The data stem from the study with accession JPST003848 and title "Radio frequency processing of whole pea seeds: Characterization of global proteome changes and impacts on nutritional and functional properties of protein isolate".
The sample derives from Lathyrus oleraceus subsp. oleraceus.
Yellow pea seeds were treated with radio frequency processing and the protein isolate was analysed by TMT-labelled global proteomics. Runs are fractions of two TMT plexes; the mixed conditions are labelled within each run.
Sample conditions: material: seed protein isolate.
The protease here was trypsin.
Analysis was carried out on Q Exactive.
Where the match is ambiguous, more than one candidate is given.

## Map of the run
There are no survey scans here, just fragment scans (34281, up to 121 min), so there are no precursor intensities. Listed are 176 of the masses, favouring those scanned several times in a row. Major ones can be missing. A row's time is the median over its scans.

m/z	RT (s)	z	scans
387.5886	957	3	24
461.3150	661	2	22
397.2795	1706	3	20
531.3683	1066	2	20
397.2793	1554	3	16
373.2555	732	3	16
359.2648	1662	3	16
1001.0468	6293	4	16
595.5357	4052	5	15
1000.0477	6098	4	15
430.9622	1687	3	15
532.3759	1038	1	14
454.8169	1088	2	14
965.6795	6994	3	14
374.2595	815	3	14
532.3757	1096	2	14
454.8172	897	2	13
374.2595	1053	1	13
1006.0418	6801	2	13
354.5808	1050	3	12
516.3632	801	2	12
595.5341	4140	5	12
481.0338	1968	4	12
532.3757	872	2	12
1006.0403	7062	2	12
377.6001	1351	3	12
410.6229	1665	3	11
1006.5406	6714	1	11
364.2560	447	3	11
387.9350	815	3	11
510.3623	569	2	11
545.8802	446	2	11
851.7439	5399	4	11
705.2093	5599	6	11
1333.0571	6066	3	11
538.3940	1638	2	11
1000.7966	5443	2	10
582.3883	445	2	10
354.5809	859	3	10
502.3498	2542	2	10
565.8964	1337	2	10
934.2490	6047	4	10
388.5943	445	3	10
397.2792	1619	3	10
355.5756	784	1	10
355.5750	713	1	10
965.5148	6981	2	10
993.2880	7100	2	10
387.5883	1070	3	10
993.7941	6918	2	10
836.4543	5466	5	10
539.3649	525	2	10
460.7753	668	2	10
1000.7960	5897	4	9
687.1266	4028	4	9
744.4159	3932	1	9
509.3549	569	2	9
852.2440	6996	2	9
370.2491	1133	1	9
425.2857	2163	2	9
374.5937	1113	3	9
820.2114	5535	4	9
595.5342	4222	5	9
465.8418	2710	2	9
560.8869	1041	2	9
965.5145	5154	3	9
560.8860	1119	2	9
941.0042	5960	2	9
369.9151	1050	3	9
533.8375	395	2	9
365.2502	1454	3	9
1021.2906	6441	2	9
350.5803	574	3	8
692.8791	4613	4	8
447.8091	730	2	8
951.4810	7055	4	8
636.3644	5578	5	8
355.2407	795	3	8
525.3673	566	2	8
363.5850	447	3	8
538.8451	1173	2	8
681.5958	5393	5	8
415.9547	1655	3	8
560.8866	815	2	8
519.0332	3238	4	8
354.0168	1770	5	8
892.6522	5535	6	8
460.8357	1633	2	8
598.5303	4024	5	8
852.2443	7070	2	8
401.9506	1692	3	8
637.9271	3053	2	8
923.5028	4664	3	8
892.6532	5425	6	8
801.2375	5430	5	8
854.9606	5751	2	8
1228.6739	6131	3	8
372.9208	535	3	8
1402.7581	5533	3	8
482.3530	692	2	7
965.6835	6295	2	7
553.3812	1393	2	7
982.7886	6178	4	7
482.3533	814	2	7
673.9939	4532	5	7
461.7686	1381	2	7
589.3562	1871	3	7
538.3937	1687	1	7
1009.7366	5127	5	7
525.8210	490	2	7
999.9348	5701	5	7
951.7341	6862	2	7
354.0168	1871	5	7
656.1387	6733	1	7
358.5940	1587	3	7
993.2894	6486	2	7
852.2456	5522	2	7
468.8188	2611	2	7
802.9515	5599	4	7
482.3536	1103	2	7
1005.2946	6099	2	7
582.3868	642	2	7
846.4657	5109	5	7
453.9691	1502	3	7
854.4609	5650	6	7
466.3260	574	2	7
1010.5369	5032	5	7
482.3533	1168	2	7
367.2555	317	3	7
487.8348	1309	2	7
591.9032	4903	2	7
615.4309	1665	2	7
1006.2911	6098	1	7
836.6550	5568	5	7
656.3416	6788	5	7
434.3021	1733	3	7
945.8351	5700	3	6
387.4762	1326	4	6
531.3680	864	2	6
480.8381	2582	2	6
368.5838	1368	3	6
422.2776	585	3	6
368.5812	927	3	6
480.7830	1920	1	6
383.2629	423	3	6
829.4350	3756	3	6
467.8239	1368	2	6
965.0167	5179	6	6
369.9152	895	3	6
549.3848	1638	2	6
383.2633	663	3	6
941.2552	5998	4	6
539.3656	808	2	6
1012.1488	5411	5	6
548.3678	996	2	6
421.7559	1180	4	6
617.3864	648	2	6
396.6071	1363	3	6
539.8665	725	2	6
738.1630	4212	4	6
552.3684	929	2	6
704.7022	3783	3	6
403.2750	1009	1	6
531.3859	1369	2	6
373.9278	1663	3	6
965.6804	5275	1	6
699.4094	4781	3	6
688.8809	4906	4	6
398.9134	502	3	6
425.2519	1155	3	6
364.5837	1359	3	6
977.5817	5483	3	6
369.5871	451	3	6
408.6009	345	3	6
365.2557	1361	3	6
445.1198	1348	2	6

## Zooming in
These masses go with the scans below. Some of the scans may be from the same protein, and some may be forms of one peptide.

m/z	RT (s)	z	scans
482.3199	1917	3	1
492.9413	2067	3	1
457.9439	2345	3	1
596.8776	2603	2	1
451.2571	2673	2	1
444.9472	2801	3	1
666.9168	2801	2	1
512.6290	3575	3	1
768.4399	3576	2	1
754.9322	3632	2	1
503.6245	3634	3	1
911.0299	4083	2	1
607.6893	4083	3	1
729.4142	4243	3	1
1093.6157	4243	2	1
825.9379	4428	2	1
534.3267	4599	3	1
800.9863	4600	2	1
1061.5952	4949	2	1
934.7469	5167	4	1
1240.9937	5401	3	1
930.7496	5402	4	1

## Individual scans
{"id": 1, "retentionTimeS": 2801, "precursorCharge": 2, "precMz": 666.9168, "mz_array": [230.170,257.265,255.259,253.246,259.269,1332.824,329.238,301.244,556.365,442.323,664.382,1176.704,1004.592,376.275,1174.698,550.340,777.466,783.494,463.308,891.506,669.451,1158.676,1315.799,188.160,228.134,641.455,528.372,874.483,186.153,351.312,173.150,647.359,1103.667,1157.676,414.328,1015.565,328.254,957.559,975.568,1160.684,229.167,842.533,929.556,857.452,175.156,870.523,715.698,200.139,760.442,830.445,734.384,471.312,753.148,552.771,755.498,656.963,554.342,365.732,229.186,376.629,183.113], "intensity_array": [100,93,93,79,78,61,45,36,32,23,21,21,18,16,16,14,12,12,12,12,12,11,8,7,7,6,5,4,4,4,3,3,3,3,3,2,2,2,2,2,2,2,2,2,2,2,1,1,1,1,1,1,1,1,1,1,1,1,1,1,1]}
Annotated peaks: y1 at 376.275, y2 at 463.308, y3 at 550.340, y4 at 664.382, y5 at 777.466, y6 at 891.506, y7 at 1004.592, b1 at 329.238, b2 at 442.323, b3 at 556.365, b4 at 669.451, b5 at 783.494, b6 at 870.523, b7 at 957.559, y4-NH3 at 647.359, y5-NH3 at 760.442, y6-NH3 at 874.483, a1 at 301.244, a2 at 414.328, a3 at 528.372, a4 at 641.455, a5 at 755.498, a6 at 842.533, a7 at 929.556, precursor at 1332.824, cleaved tag at 230.170
Top hit: (tmt)-VLNLNSSK(tmt)
Assignment confidence: firm
Other possibilities: n/a
From: Granule-bound starch synthase 1, chloroplastic/amyloplastic (Q43092)

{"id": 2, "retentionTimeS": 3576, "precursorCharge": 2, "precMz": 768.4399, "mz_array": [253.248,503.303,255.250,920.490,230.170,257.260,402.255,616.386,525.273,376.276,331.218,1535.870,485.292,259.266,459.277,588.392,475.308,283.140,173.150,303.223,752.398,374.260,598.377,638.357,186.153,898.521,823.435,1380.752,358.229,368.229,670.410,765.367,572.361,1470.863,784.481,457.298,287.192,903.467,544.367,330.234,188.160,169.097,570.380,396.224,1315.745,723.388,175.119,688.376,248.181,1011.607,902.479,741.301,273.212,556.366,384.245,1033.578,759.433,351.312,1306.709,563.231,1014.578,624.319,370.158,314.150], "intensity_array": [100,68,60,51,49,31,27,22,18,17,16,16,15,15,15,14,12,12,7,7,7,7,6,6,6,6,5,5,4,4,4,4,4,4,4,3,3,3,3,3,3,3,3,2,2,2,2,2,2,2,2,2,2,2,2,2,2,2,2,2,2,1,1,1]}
Annotated peaks: y1 at 376.276, y2 at 525.273, y3 at 638.357, y4 at 752.398, y5 at 823.435, y6 at 920.490, y7 at 1033.578, b1 at 331.218, b2 at 402.255, b3 at 503.303, b4 at 616.386, b6 at 784.481, b7 at 898.521, b8 at 1011.607, y6-NH3 at 903.467, b2-H2O at 384.245, b3-H2O at 485.292, b4-H2O at 598.377, a1 at 303.223, a2 at 374.260, a3 at 475.308, a4 at 588.392, precursor-H2O^2+ at 759.433, precursor at 1535.870, int. PA at 169.097, int. PAN at 283.140, int. IPAN at 396.224, cleaved tag at 230.170
Top hit: [+229.1629]-TATIPANLC[+45.9877]K[+229.1629]
Assignment confidence: good
Other possibilities: n/a
From: 60S ribosomal protein L18a-2 (KIW84_015067, A0A9D5GZV6)

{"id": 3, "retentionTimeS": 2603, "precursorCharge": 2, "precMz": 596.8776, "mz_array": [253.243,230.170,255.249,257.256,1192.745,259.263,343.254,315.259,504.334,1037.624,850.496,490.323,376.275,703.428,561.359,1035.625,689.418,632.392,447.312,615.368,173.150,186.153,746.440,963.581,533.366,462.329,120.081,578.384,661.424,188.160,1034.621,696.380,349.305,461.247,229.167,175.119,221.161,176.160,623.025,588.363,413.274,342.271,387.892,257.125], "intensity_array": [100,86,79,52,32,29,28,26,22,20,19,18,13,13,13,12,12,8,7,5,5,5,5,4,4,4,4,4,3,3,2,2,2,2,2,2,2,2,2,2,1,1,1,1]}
Annotated peaks: y1 at 376.275, y2 at 447.312, y3 at 504.334, y4 at 632.392, y5 at 703.428, y6 at 850.496, b1 at 343.254, b2 at 490.323, b3 at 561.359, b4 at 689.418, b5 at 746.440, y4-NH3 at 615.368, a1 at 315.259, a2 at 462.329, a3 at 533.366, a4 at 661.424, precursor-NH3^2+ at 588.363, precursor at 1192.745, int. AQG at 257.125, imm F at 120.081, cleaved tag at 230.170
Top hit: (tmt)-IFAQGAK(tmt)
Assignment confidence: firm
Other possibilities: n/a
From: 2,3-bisphosphoglycerate-independent phosphoglycerate mutase (KIW84_033850, A0A9D5B3P8)

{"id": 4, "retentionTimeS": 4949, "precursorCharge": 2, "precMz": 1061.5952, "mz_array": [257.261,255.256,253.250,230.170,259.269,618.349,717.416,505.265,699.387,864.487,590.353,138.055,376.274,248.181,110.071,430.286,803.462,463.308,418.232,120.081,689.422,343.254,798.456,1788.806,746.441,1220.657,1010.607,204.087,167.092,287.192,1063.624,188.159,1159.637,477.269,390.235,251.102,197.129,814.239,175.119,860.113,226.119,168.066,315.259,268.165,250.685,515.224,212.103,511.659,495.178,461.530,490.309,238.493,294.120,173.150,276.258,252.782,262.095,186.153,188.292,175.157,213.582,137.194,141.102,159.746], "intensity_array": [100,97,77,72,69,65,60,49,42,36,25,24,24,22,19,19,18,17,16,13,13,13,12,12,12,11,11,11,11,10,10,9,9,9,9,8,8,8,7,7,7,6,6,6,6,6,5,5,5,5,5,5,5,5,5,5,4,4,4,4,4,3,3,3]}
Annotated peaks: y1 at 376.274, y2 at 463.308, y4 at 746.441, y5 at 803.462, y9 at 1159.637, b1 at 287.192, b2 at 418.232, b3 at 505.265, b4 at 618.349, b5 at 717.416, b6 at 864.487, b10 at 1220.657, a2 at 390.235, a3 at 477.269, a4 at 590.353, a5 at 689.422, imm F at 120.081, cleaved tag at 230.170
Top hit: (tmt)-GMSLVFVGAEVGPWSK(tmt)
Assignment confidence: firm
Other possibilities: n/a
From: Granule-bound starch synthase 1, chloroplastic/amyloplastic (Q43092)

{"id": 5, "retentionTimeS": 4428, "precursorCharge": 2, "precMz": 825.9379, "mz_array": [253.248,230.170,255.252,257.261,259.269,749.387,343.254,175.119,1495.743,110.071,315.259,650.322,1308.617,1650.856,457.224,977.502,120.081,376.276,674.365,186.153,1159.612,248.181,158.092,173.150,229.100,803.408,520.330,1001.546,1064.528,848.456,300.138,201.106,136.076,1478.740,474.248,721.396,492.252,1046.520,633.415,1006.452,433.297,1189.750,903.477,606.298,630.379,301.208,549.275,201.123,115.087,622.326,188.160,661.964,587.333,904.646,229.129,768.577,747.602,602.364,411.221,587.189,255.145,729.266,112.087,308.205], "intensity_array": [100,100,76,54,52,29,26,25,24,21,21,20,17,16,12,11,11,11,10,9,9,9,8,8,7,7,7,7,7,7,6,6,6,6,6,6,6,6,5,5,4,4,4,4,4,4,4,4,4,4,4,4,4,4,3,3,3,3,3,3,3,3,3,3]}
Annotated peaks: y1 at 175.119, y4 at 474.248, y5 at 587.333, y6 at 674.365, y7 at 803.408, y9 at 1001.546, y11 at 1159.612, y12 at 1308.617, b1 at 343.254, b2 at 492.252, b3 at 549.275, b4 at 650.322, b5 at 749.387, b6 at 848.456, b7 at 977.502, b8 at 1064.528, y1-NH3 at 158.092, y2-NH3 at 229.129, y4-NH3 at 457.224, b8-H2O at 1046.520, a1 at 315.259, a4 at 622.326, a5 at 721.396, precursor at 1650.856, int. PMA at 300.138, imm R-NH3 at 112.087, cleaved tag at 230.170
Top hit: [+229.1629]-IC[+45.9877]GTVVESLPMAR
Assignment confidence: good
Other possibilities: n/a
From: ATP synthase protein MI25 (KIW84_054804, A0A9D4WV95)

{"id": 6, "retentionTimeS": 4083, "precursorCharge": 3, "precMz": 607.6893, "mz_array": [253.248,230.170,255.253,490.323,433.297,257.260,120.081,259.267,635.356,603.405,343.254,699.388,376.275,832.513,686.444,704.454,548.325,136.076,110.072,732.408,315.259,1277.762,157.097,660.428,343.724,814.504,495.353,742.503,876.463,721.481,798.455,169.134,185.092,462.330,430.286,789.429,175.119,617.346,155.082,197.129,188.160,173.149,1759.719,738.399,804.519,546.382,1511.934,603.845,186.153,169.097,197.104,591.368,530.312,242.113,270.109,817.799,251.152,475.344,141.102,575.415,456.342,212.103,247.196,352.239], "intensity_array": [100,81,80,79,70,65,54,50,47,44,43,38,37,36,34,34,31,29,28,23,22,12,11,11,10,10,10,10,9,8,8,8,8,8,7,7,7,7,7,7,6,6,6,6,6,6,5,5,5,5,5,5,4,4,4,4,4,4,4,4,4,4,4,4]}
Annotated peaks: y1 at 376.275, y2 at 433.297, y3 at 548.325, y4 at 635.356, y5 at 732.408, y6 at 789.429, y7 at 876.463, b1 at 343.254, b2 at 490.323, b3 at 603.405, b4 at 704.454, b5 at 832.513, y3-H2O at 530.312, y4-H2O at 617.346, b4-H2O at 686.444, b5-H2O at 814.504, a1 at 315.259, a2 at 462.330, a3 at 575.415, a5 at 804.519, int. GP at 155.082, int. PS-CO at 157.097, int. PS at 185.092, int. SGP at 242.113, imm F at 120.081, cleaved tag at 230.170
Top hit: (tmt)-LFLTQLSGPSDGK(tmt)
Assignment confidence: firm
Other possibilities: n/a
From: Calcium-dependent phosphotriesterase superfamily protein (KIW84_064410, A0A9D4WA56)

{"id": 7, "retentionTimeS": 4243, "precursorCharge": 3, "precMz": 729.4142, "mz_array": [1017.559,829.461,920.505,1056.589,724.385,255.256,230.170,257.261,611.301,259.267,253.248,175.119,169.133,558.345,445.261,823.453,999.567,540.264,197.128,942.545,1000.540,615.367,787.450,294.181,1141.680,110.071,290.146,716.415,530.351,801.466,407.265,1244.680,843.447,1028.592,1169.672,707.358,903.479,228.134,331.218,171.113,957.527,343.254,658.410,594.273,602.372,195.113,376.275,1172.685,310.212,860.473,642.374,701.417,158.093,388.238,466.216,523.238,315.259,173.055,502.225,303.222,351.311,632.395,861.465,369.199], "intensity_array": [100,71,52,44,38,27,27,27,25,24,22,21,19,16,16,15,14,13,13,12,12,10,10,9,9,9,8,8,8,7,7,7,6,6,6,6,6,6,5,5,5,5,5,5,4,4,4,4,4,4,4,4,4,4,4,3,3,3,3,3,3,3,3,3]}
Annotated peaks: y1 at 175.119, y3 at 369.199, y5 at 540.264, y6 at 611.301, y7 at 724.385, y8 at 823.453, y9 at 920.505, y10 at 1017.559, y13 at 1244.680, b1 at 331.218, b2 at 388.238, b3 at 445.261, b4 at 558.345, b5 at 615.367, b7 at 829.461, b8 at 942.545, b9 at 999.567, b10 at 1056.589, b11 at 1169.672, y1-NH3 at 158.093, y4-NH3 at 466.216, y5-NH3 at 523.238, y6-NH3 at 594.273, y7-NH3 at 707.358, y9-NH3 at 903.479, y10-NH3 at 1000.540, a1 at 303.222, a4 at 530.351, a7 at 801.466, a10 at 1028.592, a11 at 1141.680, int. PV-CO at 169.133, int. GL at 171.113, int. GD at 173.055, int. PP at 195.113, int. PV at 197.128, int. GGL at 228.134, int. PPV at 294.181, int. PVL at 310.212, int. LPPV at 407.265, imm H at 110.071, cleaved tag at 230.170
Top hit: (tmt)-TGGLGDVLGGLPPVLAGNGHR
Assignment confidence: firm
Other possibilities: n/a
From: Granule-bound starch synthase 1, chloroplastic/amyloplastic (Q43092)

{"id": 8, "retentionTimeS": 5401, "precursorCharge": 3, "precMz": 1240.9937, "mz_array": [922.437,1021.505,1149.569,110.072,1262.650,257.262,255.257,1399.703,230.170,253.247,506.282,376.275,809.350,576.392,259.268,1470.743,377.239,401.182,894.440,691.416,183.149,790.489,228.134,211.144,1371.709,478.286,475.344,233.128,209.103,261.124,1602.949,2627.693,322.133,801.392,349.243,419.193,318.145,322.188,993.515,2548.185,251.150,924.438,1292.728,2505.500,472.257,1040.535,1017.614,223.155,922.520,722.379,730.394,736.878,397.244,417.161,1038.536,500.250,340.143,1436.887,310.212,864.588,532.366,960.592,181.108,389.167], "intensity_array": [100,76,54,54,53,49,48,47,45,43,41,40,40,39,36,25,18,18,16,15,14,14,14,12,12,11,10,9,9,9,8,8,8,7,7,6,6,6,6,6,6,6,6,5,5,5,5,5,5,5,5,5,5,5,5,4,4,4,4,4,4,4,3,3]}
Annotated peaks: y1 at 376.275, y2 at 475.344, y3 at 576.392, y4 at 691.416, y5 at 790.489, y7 at 960.592, y8 at 1017.614, y11 at 1292.728, b1 at 377.239, b2 at 506.282, b5 at 809.350, b6 at 922.437, b7 at 1021.505, b8 at 1149.569, b9 at 1262.650, b10 at 1399.703, b11 at 1470.743, b12^2+ at 801.392, a1 at 349.243, a2 at 478.286, a6 at 894.440, a7 at 993.515, a10 at 1371.709, int. HA-CO at 181.108, int. PI-CO at 183.149, int. HA at 209.103, int. PI at 211.144, int. LH-CO at 223.155, int. VQ at 228.134, int. PY-CO at 233.128, int. LH at 251.150, int. PY at 261.124, int. VPI at 310.212, int. PYG at 318.145, int. LHA at 322.188, int. HAM at 340.143, int. PIVS at 397.244, int. PC[+45.9877]GL at 417.161, int. PYGT at 419.193, imm H at 110.072, cleaved tag at 230.170
Top hit: [+229.1629]-FEPC[+45.9877]GLVQLHAMPYGTVPIVSSTGGLVDTVK[+229.1629] via the M+1 peak
Assignment confidence: good
Other possibilities: n/a
From: Granule-bound starch synthase 1, chloroplastic/amyloplastic (Q43092)

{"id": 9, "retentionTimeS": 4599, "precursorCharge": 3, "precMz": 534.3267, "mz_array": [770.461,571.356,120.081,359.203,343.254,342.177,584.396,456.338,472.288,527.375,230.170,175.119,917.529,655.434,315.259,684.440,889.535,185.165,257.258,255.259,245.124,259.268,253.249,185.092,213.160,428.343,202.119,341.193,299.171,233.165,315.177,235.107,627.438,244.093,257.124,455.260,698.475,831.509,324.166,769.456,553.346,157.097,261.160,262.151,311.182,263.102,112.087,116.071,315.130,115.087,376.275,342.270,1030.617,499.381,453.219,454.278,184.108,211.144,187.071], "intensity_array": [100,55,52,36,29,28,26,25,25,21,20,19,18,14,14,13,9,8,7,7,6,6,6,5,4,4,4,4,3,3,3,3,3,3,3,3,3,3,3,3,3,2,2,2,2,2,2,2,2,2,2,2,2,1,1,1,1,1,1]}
Annotated peaks: y1 at 175.119, y2 at 262.151, y3 at 359.203, y4 at 472.288, y5 at 571.356, y6 at 684.440, y7 at 831.509, b1 at 343.254, b2 at 456.338, b3 at 527.375, b4 at 584.396, b5 at 655.434, b6 at 770.461, b7 at 917.529, b8 at 1030.617, y2-NH3 at 245.124, y3-H2O at 341.193, y3-NH3 at 342.177, y4-H2O at 454.278, y4-NH3 at 455.260, y5-H2O at 553.346, a1 at 315.259, a2 at 428.343, a3 at 499.381, a5 at 627.438, a7 at 889.535, int. PS-CO at 157.097, int. PS at 185.092, int. IV-CO at 185.165, int. AD at 187.071, int. IP at 211.144, int. IV at 213.160, int. FI-CO at 233.165, int. DF-CO at 235.107, int. GAD at 244.093, int. FI at 261.160, int. DF at 263.102, int. AGAD at 315.130, imm R-NH3 at 112.087, imm F at 120.081, cleaved tag at 230.170
Top hit: (tmt)-IIAGADFIVIPSR
Assignment confidence: firm
Other possibilities: n/a
From: Granule-bound starch synthase 1, chloroplastic/amyloplastic (Q43092)

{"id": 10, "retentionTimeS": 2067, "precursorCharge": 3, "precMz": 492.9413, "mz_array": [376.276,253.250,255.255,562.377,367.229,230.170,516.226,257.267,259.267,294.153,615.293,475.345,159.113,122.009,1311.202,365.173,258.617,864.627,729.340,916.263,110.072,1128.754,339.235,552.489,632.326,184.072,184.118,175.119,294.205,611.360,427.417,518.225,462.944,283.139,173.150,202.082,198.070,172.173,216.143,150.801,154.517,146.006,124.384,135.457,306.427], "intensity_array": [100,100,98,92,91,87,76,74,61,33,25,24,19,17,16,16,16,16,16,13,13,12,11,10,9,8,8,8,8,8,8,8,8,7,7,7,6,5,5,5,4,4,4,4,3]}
Annotated peaks: y1 at 376.276, y2 at 475.345, y3 at 562.377, b1 at 367.229, b1^2+ at 184.118, b2 at 516.226, b2^2+ at 258.617, b3 at 615.293, b4 at 729.340, b4^2+ at 365.173, a1 at 339.235, int. NS-H2O at 184.072, int. NS at 202.082, imm H at 110.072, cleaved tag at 230.170
Top hit: [+229.1629]-HC[+45.9877]VNSVSVK[+229.1629]
Assignment confidence: good
Other possibilities: n/a
From: Peptide-methionine (R)-S-oxide reductase (KIW84_014995, A0A9D5H0B9)

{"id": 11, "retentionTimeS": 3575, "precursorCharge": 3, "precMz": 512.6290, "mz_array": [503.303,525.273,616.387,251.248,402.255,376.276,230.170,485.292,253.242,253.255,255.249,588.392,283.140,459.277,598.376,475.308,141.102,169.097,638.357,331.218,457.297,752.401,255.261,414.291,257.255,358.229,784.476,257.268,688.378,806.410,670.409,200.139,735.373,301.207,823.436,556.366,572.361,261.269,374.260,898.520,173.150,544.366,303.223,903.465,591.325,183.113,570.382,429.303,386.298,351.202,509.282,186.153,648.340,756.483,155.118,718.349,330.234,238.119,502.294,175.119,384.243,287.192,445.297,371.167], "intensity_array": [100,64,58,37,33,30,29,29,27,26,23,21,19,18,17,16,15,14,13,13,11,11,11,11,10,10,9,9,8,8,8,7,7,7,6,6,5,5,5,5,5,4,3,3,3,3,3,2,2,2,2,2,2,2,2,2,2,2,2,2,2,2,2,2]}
Same neutral mass as scan 2, at another charge and at about the same time. The peaks in common include scan 2's b4, b6, b7, y1, y2, y3, y4 and y5.
Annotated peaks: y1 at 376.276, y2 at 525.273, y3 at 638.357, y4 at 752.401, y5 at 823.436, b1 at 331.218, b2 at 402.255, b3 at 503.303, b4 at 616.387, b6 at 784.476, b7 at 898.520, y4-NH3 at 735.373, y5-NH3 at 806.410, y6-NH3 at 903.465, b2-H2O at 384.243, b3-H2O at 485.292, b4-H2O at 598.376, a1 at 303.223, a2 at 374.260, a3 at 475.308, a4 at 588.392, a6 at 756.483, int. PA-CO at 141.102, int. PA at 169.097, int. PAN at 283.140, cleaved tag at 230.170
Top hit: [+229.1629]-TATIPANLC[+45.9877]K[+229.1629]
Assignment confidence: good
Other possibilities: n/a
From: 60S ribosomal protein L18a-2 (KIW84_015067, A0A9D5GZV6)

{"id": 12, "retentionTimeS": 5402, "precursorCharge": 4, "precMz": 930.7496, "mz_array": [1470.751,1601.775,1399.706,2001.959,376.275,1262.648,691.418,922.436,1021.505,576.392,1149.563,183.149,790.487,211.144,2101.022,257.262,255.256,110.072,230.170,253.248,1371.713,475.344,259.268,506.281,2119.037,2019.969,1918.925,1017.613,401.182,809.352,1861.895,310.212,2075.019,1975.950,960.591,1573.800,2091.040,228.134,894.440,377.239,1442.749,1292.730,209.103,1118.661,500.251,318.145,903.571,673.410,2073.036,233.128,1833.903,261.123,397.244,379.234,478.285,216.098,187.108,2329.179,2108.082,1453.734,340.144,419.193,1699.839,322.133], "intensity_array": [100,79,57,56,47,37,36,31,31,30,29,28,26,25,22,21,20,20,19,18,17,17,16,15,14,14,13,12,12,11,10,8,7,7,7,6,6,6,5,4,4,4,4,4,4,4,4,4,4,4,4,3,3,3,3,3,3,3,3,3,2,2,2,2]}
Annotated peaks: y1 at 376.275, y2 at 475.344, y3 at 576.392, y4 at 691.418, y5 at 790.487, y6 at 903.571, y7 at 960.591, y8 at 1017.613, y9 at 1118.661, y11 at 1292.730, b1 at 377.239, b2 at 506.281, b5 at 809.352, b6 at 922.436, b7 at 1021.505, b8 at 1149.563, b9 at 1262.648, b10 at 1399.706, b11 at 1470.751, b12 at 1601.775, b14 at 1861.895, b15 at 1918.925, b16 at 2019.969, b17 at 2119.037, b19 at 2329.179, y4-H2O at 673.410, b16-H2O at 2001.959, b17-H2O at 2101.022, a2 at 478.285, a6 at 894.440, a10 at 1371.713, a11 at 1442.749, a14 at 1833.903, a17 at 2091.040, int. PI-CO at 183.149, int. VS at 187.108, int. HA at 209.103, int. PI at 211.144, int. TGG at 216.098, int. VQ at 228.134, int. PY-CO at 233.128, int. PY at 261.123, int. VPI at 310.212, int. PYG at 318.145, int. HAM at 340.144, int. PIVS at 397.244, int. PYGT at 419.193, imm H at 110.072, cleaved tag at 230.170
Top hit: [+229.1629]-FEPC[+45.9877]GLVQLHAMPYGTVPIVSSTGGLVDTVK[+229.1629]
Assignment confidence: good
Other possibilities: n/a
From: Granule-bound starch synthase 1, chloroplastic/amyloplastic (Q43092)

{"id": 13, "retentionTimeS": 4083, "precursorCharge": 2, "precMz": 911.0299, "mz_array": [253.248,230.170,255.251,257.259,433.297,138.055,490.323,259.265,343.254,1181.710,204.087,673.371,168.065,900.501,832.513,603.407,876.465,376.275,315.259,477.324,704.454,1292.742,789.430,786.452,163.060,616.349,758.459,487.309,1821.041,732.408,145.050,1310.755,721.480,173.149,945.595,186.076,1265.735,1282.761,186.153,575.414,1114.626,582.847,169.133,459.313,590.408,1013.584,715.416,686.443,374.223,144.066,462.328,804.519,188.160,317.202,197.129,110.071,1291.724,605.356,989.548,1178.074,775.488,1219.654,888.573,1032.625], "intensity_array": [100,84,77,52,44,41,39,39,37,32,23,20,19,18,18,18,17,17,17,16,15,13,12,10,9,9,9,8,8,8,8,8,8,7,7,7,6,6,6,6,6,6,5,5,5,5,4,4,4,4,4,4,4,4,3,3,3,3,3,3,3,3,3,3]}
Same neutral mass as scan 6, at another charge and at about the same time. Shared peaks include that scan's b3, b4, b5, y1, y2, y5, y6 and y7.
Annotated peaks: y1 at 376.275, y2 at 433.297, y5 at 732.408, y6 at 789.430, y7 at 876.465, y8 at 989.548, b1 at 343.254, b2 at 490.323, b3 at 603.407, b4 at 704.454, b5 at 832.513, b6 at 945.595, b7 at 1032.625, b4-H2O at 686.443, a1 at 315.259, a2 at 462.328, a3 at 575.414, a5 at 804.519, precursor at 1821.041, cleaved tag at 230.170
Top hit: (tmt)-LFLTQLSGPSDGK(tmt)
Assignment confidence: firm
Other possibilities: n/a
From: Calcium-dependent phosphotriesterase superfamily protein (KIW84_064410, A0A9D4WA56)

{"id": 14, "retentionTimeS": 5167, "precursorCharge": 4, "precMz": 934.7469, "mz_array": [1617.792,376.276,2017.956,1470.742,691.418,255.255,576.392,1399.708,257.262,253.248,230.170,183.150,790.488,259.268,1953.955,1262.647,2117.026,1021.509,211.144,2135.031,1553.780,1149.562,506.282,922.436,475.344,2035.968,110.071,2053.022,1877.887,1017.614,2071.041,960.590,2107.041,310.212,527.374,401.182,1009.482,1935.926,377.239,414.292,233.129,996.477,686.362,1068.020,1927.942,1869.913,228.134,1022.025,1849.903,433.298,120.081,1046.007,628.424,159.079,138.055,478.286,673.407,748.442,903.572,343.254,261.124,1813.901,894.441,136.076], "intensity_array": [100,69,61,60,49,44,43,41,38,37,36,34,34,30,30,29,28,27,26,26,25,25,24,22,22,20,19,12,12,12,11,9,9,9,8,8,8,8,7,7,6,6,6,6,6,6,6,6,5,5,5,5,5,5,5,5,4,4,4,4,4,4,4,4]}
Against scan 12, this peptide measures about 15.99 Da heavier. The peaks in common include that scan's y1, y2, y3, y4, y5, y6, y7 and y8. Moved by the same mass: that scan's b12 to 1617.792, b14 to 1877.887, b16 to 2035.968, b17 to 2135.031.
Annotated peaks: y1 at 376.276, y2 at 475.344, y3 at 576.392, y4 at 691.418, y5 at 790.488, y6 at 903.572, y7 at 960.590, y8 at 1017.614, b1 at 377.239, b2 at 506.282, b6 at 922.436, b7 at 1021.509, b8 at 1149.562, b9 at 1262.647, b10 at 1399.708, b11 at 1470.742, b12 at 1617.792, b14 at 1877.887, b16 at 2035.968, b17 at 2135.031, b17^2+ at 1068.020, y4-H2O at 673.407, b12-CH4SO at 1553.780, b14-CH4SO at 1813.901, b16-H2O at 2017.956, b16-H2O^2+ at 1009.482, b17-CH4SO at 2071.041, b17-H2O at 2117.026, a2 at 478.286, a6 at 894.441, a14 at 1849.903, a17 at 2107.041, int. PI-CO at 183.150, int. PI at 211.144, int. VQ at 228.134, int. PY-CO at 233.129, int. PY at 261.124, int. VPI at 310.212, imm H at 110.071, imm F at 120.081, imm Y at 136.076, cleaved tag at 230.170
Top hit: [+229.1629]-FEPC[+45.9877]GLVQLHAM[+15.9949]PYGTVPIVSSTGGLVDTVK[+229.1629]
Assignment confidence: good
Other possibilities: n/a
From: Granule-bound starch synthase 1, chloroplastic/amyloplastic (Q43092)

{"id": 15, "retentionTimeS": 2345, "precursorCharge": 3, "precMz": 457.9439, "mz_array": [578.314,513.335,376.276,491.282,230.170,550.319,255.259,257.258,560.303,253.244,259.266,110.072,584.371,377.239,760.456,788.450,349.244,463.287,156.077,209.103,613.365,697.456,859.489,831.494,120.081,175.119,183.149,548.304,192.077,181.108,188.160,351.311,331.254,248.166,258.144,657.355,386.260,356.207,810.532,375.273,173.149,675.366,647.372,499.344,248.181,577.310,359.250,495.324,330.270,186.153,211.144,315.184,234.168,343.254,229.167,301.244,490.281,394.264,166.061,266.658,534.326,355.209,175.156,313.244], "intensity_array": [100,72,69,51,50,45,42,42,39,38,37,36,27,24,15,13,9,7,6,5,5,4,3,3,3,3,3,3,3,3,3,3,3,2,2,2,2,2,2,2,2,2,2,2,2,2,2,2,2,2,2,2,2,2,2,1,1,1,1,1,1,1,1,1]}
Annotated peaks: y1 at 376.276, y2 at 513.335, y3 at 584.371, y4 at 697.456, b1 at 377.239, b2 at 491.282, b3 at 578.314, b4 at 675.366, b5 at 788.450, b6 at 859.489, y1-NH3 at 359.250, y2-H2O at 495.324, b3-H2O at 560.303, b4-H2O at 657.355, a1 at 349.244, a2 at 463.287, a3 at 550.319, a4 at 647.372, a5 at 760.456, a6 at 831.494, int. AH-CO at 181.108, int. PL-CO at 183.149, int. AH at 209.103, int. PL at 211.144, imm H at 110.072, imm F at 120.081, cleaved tag at 230.170
Top hit: (tmt)-FNSPLAHK(tmt)
Assignment confidence: firm
Other possibilities: n/a
From: Granule-bound starch synthase 1, chloroplastic/amyloplastic (Q43092)

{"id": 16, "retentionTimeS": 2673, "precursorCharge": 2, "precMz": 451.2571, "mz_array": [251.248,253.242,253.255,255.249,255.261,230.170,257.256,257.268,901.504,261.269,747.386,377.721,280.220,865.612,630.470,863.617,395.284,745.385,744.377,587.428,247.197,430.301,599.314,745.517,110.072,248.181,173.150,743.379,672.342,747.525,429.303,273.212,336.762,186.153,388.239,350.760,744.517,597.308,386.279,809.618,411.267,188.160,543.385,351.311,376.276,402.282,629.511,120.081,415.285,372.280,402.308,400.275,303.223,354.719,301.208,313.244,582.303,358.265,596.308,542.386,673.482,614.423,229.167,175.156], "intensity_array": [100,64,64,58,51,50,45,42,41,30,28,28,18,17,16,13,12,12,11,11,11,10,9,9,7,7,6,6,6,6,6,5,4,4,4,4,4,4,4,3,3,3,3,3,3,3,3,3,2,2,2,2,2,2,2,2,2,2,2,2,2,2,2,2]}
Annotated peaks: no ion series assigned
Top hit: not identified

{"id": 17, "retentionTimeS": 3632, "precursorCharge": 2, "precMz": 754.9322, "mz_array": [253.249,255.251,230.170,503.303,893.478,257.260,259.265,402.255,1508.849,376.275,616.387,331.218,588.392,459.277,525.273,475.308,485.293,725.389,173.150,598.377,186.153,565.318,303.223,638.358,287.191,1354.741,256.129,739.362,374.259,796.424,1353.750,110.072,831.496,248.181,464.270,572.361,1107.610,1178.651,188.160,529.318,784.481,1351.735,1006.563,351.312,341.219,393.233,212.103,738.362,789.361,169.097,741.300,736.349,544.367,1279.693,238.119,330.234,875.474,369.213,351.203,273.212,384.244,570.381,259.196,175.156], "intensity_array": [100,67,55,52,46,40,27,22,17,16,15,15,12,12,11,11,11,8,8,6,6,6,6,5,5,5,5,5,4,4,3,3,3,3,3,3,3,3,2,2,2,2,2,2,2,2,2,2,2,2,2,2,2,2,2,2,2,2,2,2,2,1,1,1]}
Annotated peaks: y1 at 376.275, y2 at 525.273, y3 at 638.358, y4 at 725.389, y5 at 796.424, y6 at 893.478, y7 at 1006.563, y8 at 1107.610, y9 at 1178.651, b1 at 331.218, b2 at 402.255, b3 at 503.303, b4 at 616.387, b6 at 784.481, y6-H2O at 875.474, b2-H2O at 384.244, b3-H2O at 485.293, b4-H2O at 598.377, a1 at 303.223, a2 at 374.259, a3 at 475.308, a4 at 588.392, precursor at 1508.849, int. PAS-H2O at 238.119, int. PAS at 256.129, int. IPAS at 369.213, cleaved tag at 230.170
Top hit: [+229.1629]-TATIPASLC[+45.9877]K[+229.1629]
Assignment confidence: good
Other possibilities: n/a
From: a variant or close relative of 60S ribosomal protein L18a-2 (KIW84_015067, A0A9D5GZV6)

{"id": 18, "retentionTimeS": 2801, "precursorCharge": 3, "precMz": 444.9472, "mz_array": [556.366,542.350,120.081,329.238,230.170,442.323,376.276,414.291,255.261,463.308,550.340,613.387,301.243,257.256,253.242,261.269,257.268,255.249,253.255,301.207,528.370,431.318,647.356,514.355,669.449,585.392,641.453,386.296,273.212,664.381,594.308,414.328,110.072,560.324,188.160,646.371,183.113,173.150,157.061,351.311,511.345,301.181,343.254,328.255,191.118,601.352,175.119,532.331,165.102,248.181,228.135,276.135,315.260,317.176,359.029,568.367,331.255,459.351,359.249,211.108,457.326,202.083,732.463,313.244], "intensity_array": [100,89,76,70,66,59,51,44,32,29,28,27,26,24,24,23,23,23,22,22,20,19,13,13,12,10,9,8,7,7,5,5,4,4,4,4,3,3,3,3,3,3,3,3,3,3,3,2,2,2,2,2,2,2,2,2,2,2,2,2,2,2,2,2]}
The same neutral mass as scan 1, at another charge and at about the same time. Recurring here: that scan's b1, b2, b3, b4, y1, y2, y3 and y4.
Annotated peaks: y1 at 376.276, y2 at 463.308, y3 at 550.340, y4 at 664.381, b1 at 329.238, b2 at 442.323, b3 at 556.366, b4 at 669.449, y1-NH3 at 359.249, y3-H2O at 532.331, y4-H2O at 646.371, y4-NH3 at 647.356, a1 at 301.243, a2 at 414.328, a3 at 528.370, a4 at 641.453, int. NS at 202.083, int. LN at 228.135, cleaved tag at 230.170
Top hit: (tmt)-VLNLNSSK(tmt)
Assignment confidence: firm
Other possibilities: n/a
From: Granule-bound starch synthase 1, chloroplastic/amyloplastic (Q43092)

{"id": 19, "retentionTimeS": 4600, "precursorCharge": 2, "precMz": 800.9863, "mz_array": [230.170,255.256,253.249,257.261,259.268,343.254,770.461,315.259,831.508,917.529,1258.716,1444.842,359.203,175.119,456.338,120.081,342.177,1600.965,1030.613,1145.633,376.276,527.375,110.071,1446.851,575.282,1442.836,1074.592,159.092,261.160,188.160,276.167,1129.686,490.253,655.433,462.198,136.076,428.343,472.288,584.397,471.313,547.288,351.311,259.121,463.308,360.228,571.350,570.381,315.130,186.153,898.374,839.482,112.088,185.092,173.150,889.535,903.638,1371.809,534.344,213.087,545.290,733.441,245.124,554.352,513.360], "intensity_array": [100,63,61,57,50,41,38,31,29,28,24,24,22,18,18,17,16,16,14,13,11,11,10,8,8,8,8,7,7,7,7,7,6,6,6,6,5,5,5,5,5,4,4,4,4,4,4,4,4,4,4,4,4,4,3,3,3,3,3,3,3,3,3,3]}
Same neutral mass as scan 9, at another charge and at about the same time. Recurring here: scan 9's b6, b7, b8, y1, y3, y4, y5 and y7.
Annotated peaks: y1 at 175.119, y3 at 359.203, y4 at 472.288, y5 at 571.350, y7 at 831.508, y10 at 1074.592, y11 at 1145.633, y12 at 1258.716, b1 at 343.254, b2 at 456.338, b3 at 527.375, b4 at 584.397, b5 at 655.433, b6 at 770.461, b7 at 917.529, b8 at 1030.613, b9 at 1129.686, y2-NH3 at 245.124, y3-NH3 at 342.177, a1 at 315.259, a2 at 428.343, a7 at 889.535, precursor at 1600.965, int. AGAD at 315.130, int. FIV at 360.228, imm R-NH3 at 112.088, imm F at 120.081, cleaved tag at 230.170
Top hit: (tmt)-IIAGADFIVIPSR
Assignment confidence: firm
Other possibilities: n/a
From: Granule-bound starch synthase 1, chloroplastic/amyloplastic (Q43092)

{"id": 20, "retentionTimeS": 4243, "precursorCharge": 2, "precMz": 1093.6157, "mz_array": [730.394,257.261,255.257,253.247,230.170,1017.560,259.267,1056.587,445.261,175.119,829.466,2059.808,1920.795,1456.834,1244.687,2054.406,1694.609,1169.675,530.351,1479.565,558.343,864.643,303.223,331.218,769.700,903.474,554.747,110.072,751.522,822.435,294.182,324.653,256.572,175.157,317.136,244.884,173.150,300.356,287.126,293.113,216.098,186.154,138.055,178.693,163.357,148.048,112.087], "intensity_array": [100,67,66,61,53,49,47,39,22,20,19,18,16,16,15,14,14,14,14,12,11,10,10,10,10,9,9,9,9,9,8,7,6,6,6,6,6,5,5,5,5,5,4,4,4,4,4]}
Same neutral mass as scan 7, at another charge and at about the same time. The peaks in common include scan 7's b3, b4, b7, b10, b11, y1, y10 and y13.
Annotated peaks: y1 at 175.119, y10 at 1017.560, y13 at 1244.687, y15 at 1456.834, b1 at 331.218, b3 at 445.261, b4 at 558.343, b6 at 730.394, b7 at 829.466, b10 at 1056.587, b11 at 1169.675, y9-NH3 at 903.474, a1 at 303.223, a4 at 530.351, int. PPV at 294.182, imm H at 110.072, imm R-NH3 at 112.087, cleaved tag at 230.170
Top hit: (tmt)-TGGLGDVLGGLPPVLAGNGHR
Assignment confidence: good
Other possibilities: n/a
From: Granule-bound starch synthase 1, chloroplastic/amyloplastic (Q43092)

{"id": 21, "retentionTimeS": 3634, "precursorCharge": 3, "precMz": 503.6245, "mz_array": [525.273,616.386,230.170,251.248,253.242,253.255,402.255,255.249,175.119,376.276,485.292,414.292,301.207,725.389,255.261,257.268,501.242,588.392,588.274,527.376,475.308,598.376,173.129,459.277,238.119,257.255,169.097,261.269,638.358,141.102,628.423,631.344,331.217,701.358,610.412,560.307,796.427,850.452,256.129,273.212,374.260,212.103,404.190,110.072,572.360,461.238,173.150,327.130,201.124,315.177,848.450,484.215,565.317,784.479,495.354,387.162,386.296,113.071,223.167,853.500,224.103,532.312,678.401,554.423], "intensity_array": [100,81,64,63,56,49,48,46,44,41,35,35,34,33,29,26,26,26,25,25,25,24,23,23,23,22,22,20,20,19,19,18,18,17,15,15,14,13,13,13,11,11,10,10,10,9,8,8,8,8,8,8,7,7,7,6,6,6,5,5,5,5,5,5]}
The same neutral mass as scan 17, in a different charge state and at about the same time. Shared peaks include that scan's b2, b4, b6, y1, y2, y3, y4 and y5.
Annotated peaks: y1 at 376.276, y2 at 525.273, y3 at 638.358, y4 at 725.389, y5 at 796.427, b1 at 331.217, b2 at 402.255, b4 at 616.386, b6 at 784.479, b3-H2O at 485.292, b4-H2O at 598.376, b7-H2O at 853.500, a2 at 374.260, a3 at 475.308, a4 at 588.392, int. PAS-H2O at 238.119, int. PAS at 256.129, cleaved tag at 230.170
Top hit: [+229.1629]-TATIPASLC[+45.9877]K[+229.1629]
Assignment confidence: good
Other possibilities: n/a
From: a variant or close relative of 60S ribosomal protein L18a-2 (KIW84_015067, A0A9D5GZV6)

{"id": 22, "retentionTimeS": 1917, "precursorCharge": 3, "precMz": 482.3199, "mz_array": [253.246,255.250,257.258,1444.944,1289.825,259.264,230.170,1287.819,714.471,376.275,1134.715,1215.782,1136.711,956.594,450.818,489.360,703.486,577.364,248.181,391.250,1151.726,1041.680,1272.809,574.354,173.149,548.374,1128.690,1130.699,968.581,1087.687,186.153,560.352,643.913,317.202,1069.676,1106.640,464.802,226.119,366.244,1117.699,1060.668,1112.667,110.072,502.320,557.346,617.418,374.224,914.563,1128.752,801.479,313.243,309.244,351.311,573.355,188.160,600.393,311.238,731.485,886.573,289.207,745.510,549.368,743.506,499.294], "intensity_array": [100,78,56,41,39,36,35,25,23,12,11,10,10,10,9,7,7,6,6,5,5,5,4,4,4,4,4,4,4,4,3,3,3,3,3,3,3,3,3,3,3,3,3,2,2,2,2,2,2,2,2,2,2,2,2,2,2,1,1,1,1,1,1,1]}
Annotated peaks: y1 at 376.275, y2 at 489.360, y3 at 617.418, y4 at 714.471, y6 at 1128.752, b1 at 317.202, b2 at 374.224, b3 at 731.485, b3^2+ at 366.244, b5 at 956.594, b6 at 1069.676, y3-NH3 at 600.393, a1 at 289.207, a3 at 703.486, a6 at 1041.680, precursor at 1444.944, cleaved tag at 230.170
Top hit: (tmt)-SGK(tmt)PQLK(tmt)
Assignment confidence: good
Other possibilities: n/a
From: 2,3-bisphosphoglycerate-independent phosphoglycerate mutase (KIW84_033850, A0A9D5B3P8)

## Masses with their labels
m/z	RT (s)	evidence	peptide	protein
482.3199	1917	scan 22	(tmt)-SGK(tmt)PQLK(tmt)	2,3-bisphosphoglycerate-independent phosphoglycerate mutase (A0A9D5B3P8)
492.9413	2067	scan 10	[+229.1629]-HC[+45.9877]VNSVSVK[+229.1629]	Peptide-methionine (R)-S-oxide reductase (A0A9D5H0B9)
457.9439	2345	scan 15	(tmt)-FNSPLAHK(tmt)	Granule-bound starch synthase 1, chloroplastic/amyloplastic (Q43092)
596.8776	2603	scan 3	(tmt)-IFAQGAK(tmt)	2,3-bisphosphoglycerate-independent phosphoglycerate mutase (A0A9D5B3P8)
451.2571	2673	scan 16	not assigned	-
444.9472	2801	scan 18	(tmt)-VLNLNSSK(tmt)	Granule-bound starch synthase 1, chloroplastic/amyloplastic (Q43092)
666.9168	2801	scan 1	(tmt)-VLNLNSSK(tmt)	Granule-bound starch synthase 1, chloroplastic/amyloplastic (Q43092)
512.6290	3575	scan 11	[+229.1629]-TATIPANLC[+45.9877]K[+229.1629]	60S ribosomal protein L18a-2 (A0A9D5GZV6)
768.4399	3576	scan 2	[+229.1629]-TATIPANLC[+45.9877]K[+229.1629]	60S ribosomal protein L18a-2 (A0A9D5GZV6)
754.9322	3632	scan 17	[+229.1629]-TATIPASLC[+45.9877]K[+229.1629]	a variant or close relative of 60S ribosomal protein L18a-2 (A0A9D5GZV6)
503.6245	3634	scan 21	[+229.1629]-TATIPASLC[+45.9877]K[+229.1629]	a variant or close relative of 60S ribosomal protein L18a-2 (A0A9D5GZV6)
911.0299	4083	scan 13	(tmt)-LFLTQLSGPSDGK(tmt)	Calcium-dependent phosphotriesterase superfamily protein (A0A9D4WA56)
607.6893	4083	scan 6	(tmt)-LFLTQLSGPSDGK(tmt)	Calcium-dependent phosphotriesterase superfamily protein (A0A9D4WA56)
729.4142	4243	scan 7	(tmt)-TGGLGDVLGGLPPVLAGNGHR	Granule-bound starch synthase 1, chloroplastic/amyloplastic (Q43092)
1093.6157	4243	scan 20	(tmt)-TGGLGDVLGGLPPVLAGNGHR	Granule-bound starch synthase 1, chloroplastic/amyloplastic (Q43092)
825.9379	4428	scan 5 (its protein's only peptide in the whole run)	[+229.1629]-IC[+45.9877]GTVVESLPMAR	ATP synthase protein MI25 (A0A9D4WV95) (rests on one peptide)
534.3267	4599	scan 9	(tmt)-IIAGADFIVIPSR	Granule-bound starch synthase 1, chloroplastic/amyloplastic (Q43092)
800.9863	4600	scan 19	(tmt)-IIAGADFIVIPSR	Granule-bound starch synthase 1, chloroplastic/amyloplastic (Q43092)
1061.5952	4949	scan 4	(tmt)-GMSLVFVGAEVGPWSK(tmt)	Granule-bound starch synthase 1, chloroplastic/amyloplastic (Q43092)
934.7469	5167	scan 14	[+229.1629]-FEPC[+45.9877]GLVQLHAM[+15.9949]PYGTVPIVSSTGGLVDTVK[+229.1629]	Granule-bound starch synthase 1, chloroplastic/amyloplastic (Q43092)
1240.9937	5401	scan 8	[+229.1629]-FEPC[+45.9877]GLVQLHAMPYGTVPIVSSTGGLVDTVK[+229.1629] via the M+1 peak	Granule-bound starch synthase 1, chloroplastic/amyloplastic (Q43092)
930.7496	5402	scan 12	[+229.1629]-FEPC[+45.9877]GLVQLHAMPYGTVPIVSSTGGLVDTVK[+229.1629]	Granule-bound starch synthase 1, chloroplastic/amyloplastic (Q43092)

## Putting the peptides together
- Scans 1, 4, 7, 8, 9, 12, 14, 15, 18, 19 and 20: 6 peptides of Granule-bound starch synthase 1, chloroplastic/amyloplastic (Q43092). These scans cover residues 76-112, 205-212 and 457-508 of its 603 residues.
- Scans 2, 11, 17 and 21: 2 peptides of 60S ribosomal protein L18a-2 (KIW84_015067, A0A9D5GZV6) or of its close relatives.
- Scans 3 and 22: 2 peptides of 2,3-bisphosphoglycerate-independent phosphoglycerate mutase (KIW84_033850, A0A9D5B3P8). These scans cover residues 93-99 and 484-490 of its 558 residues.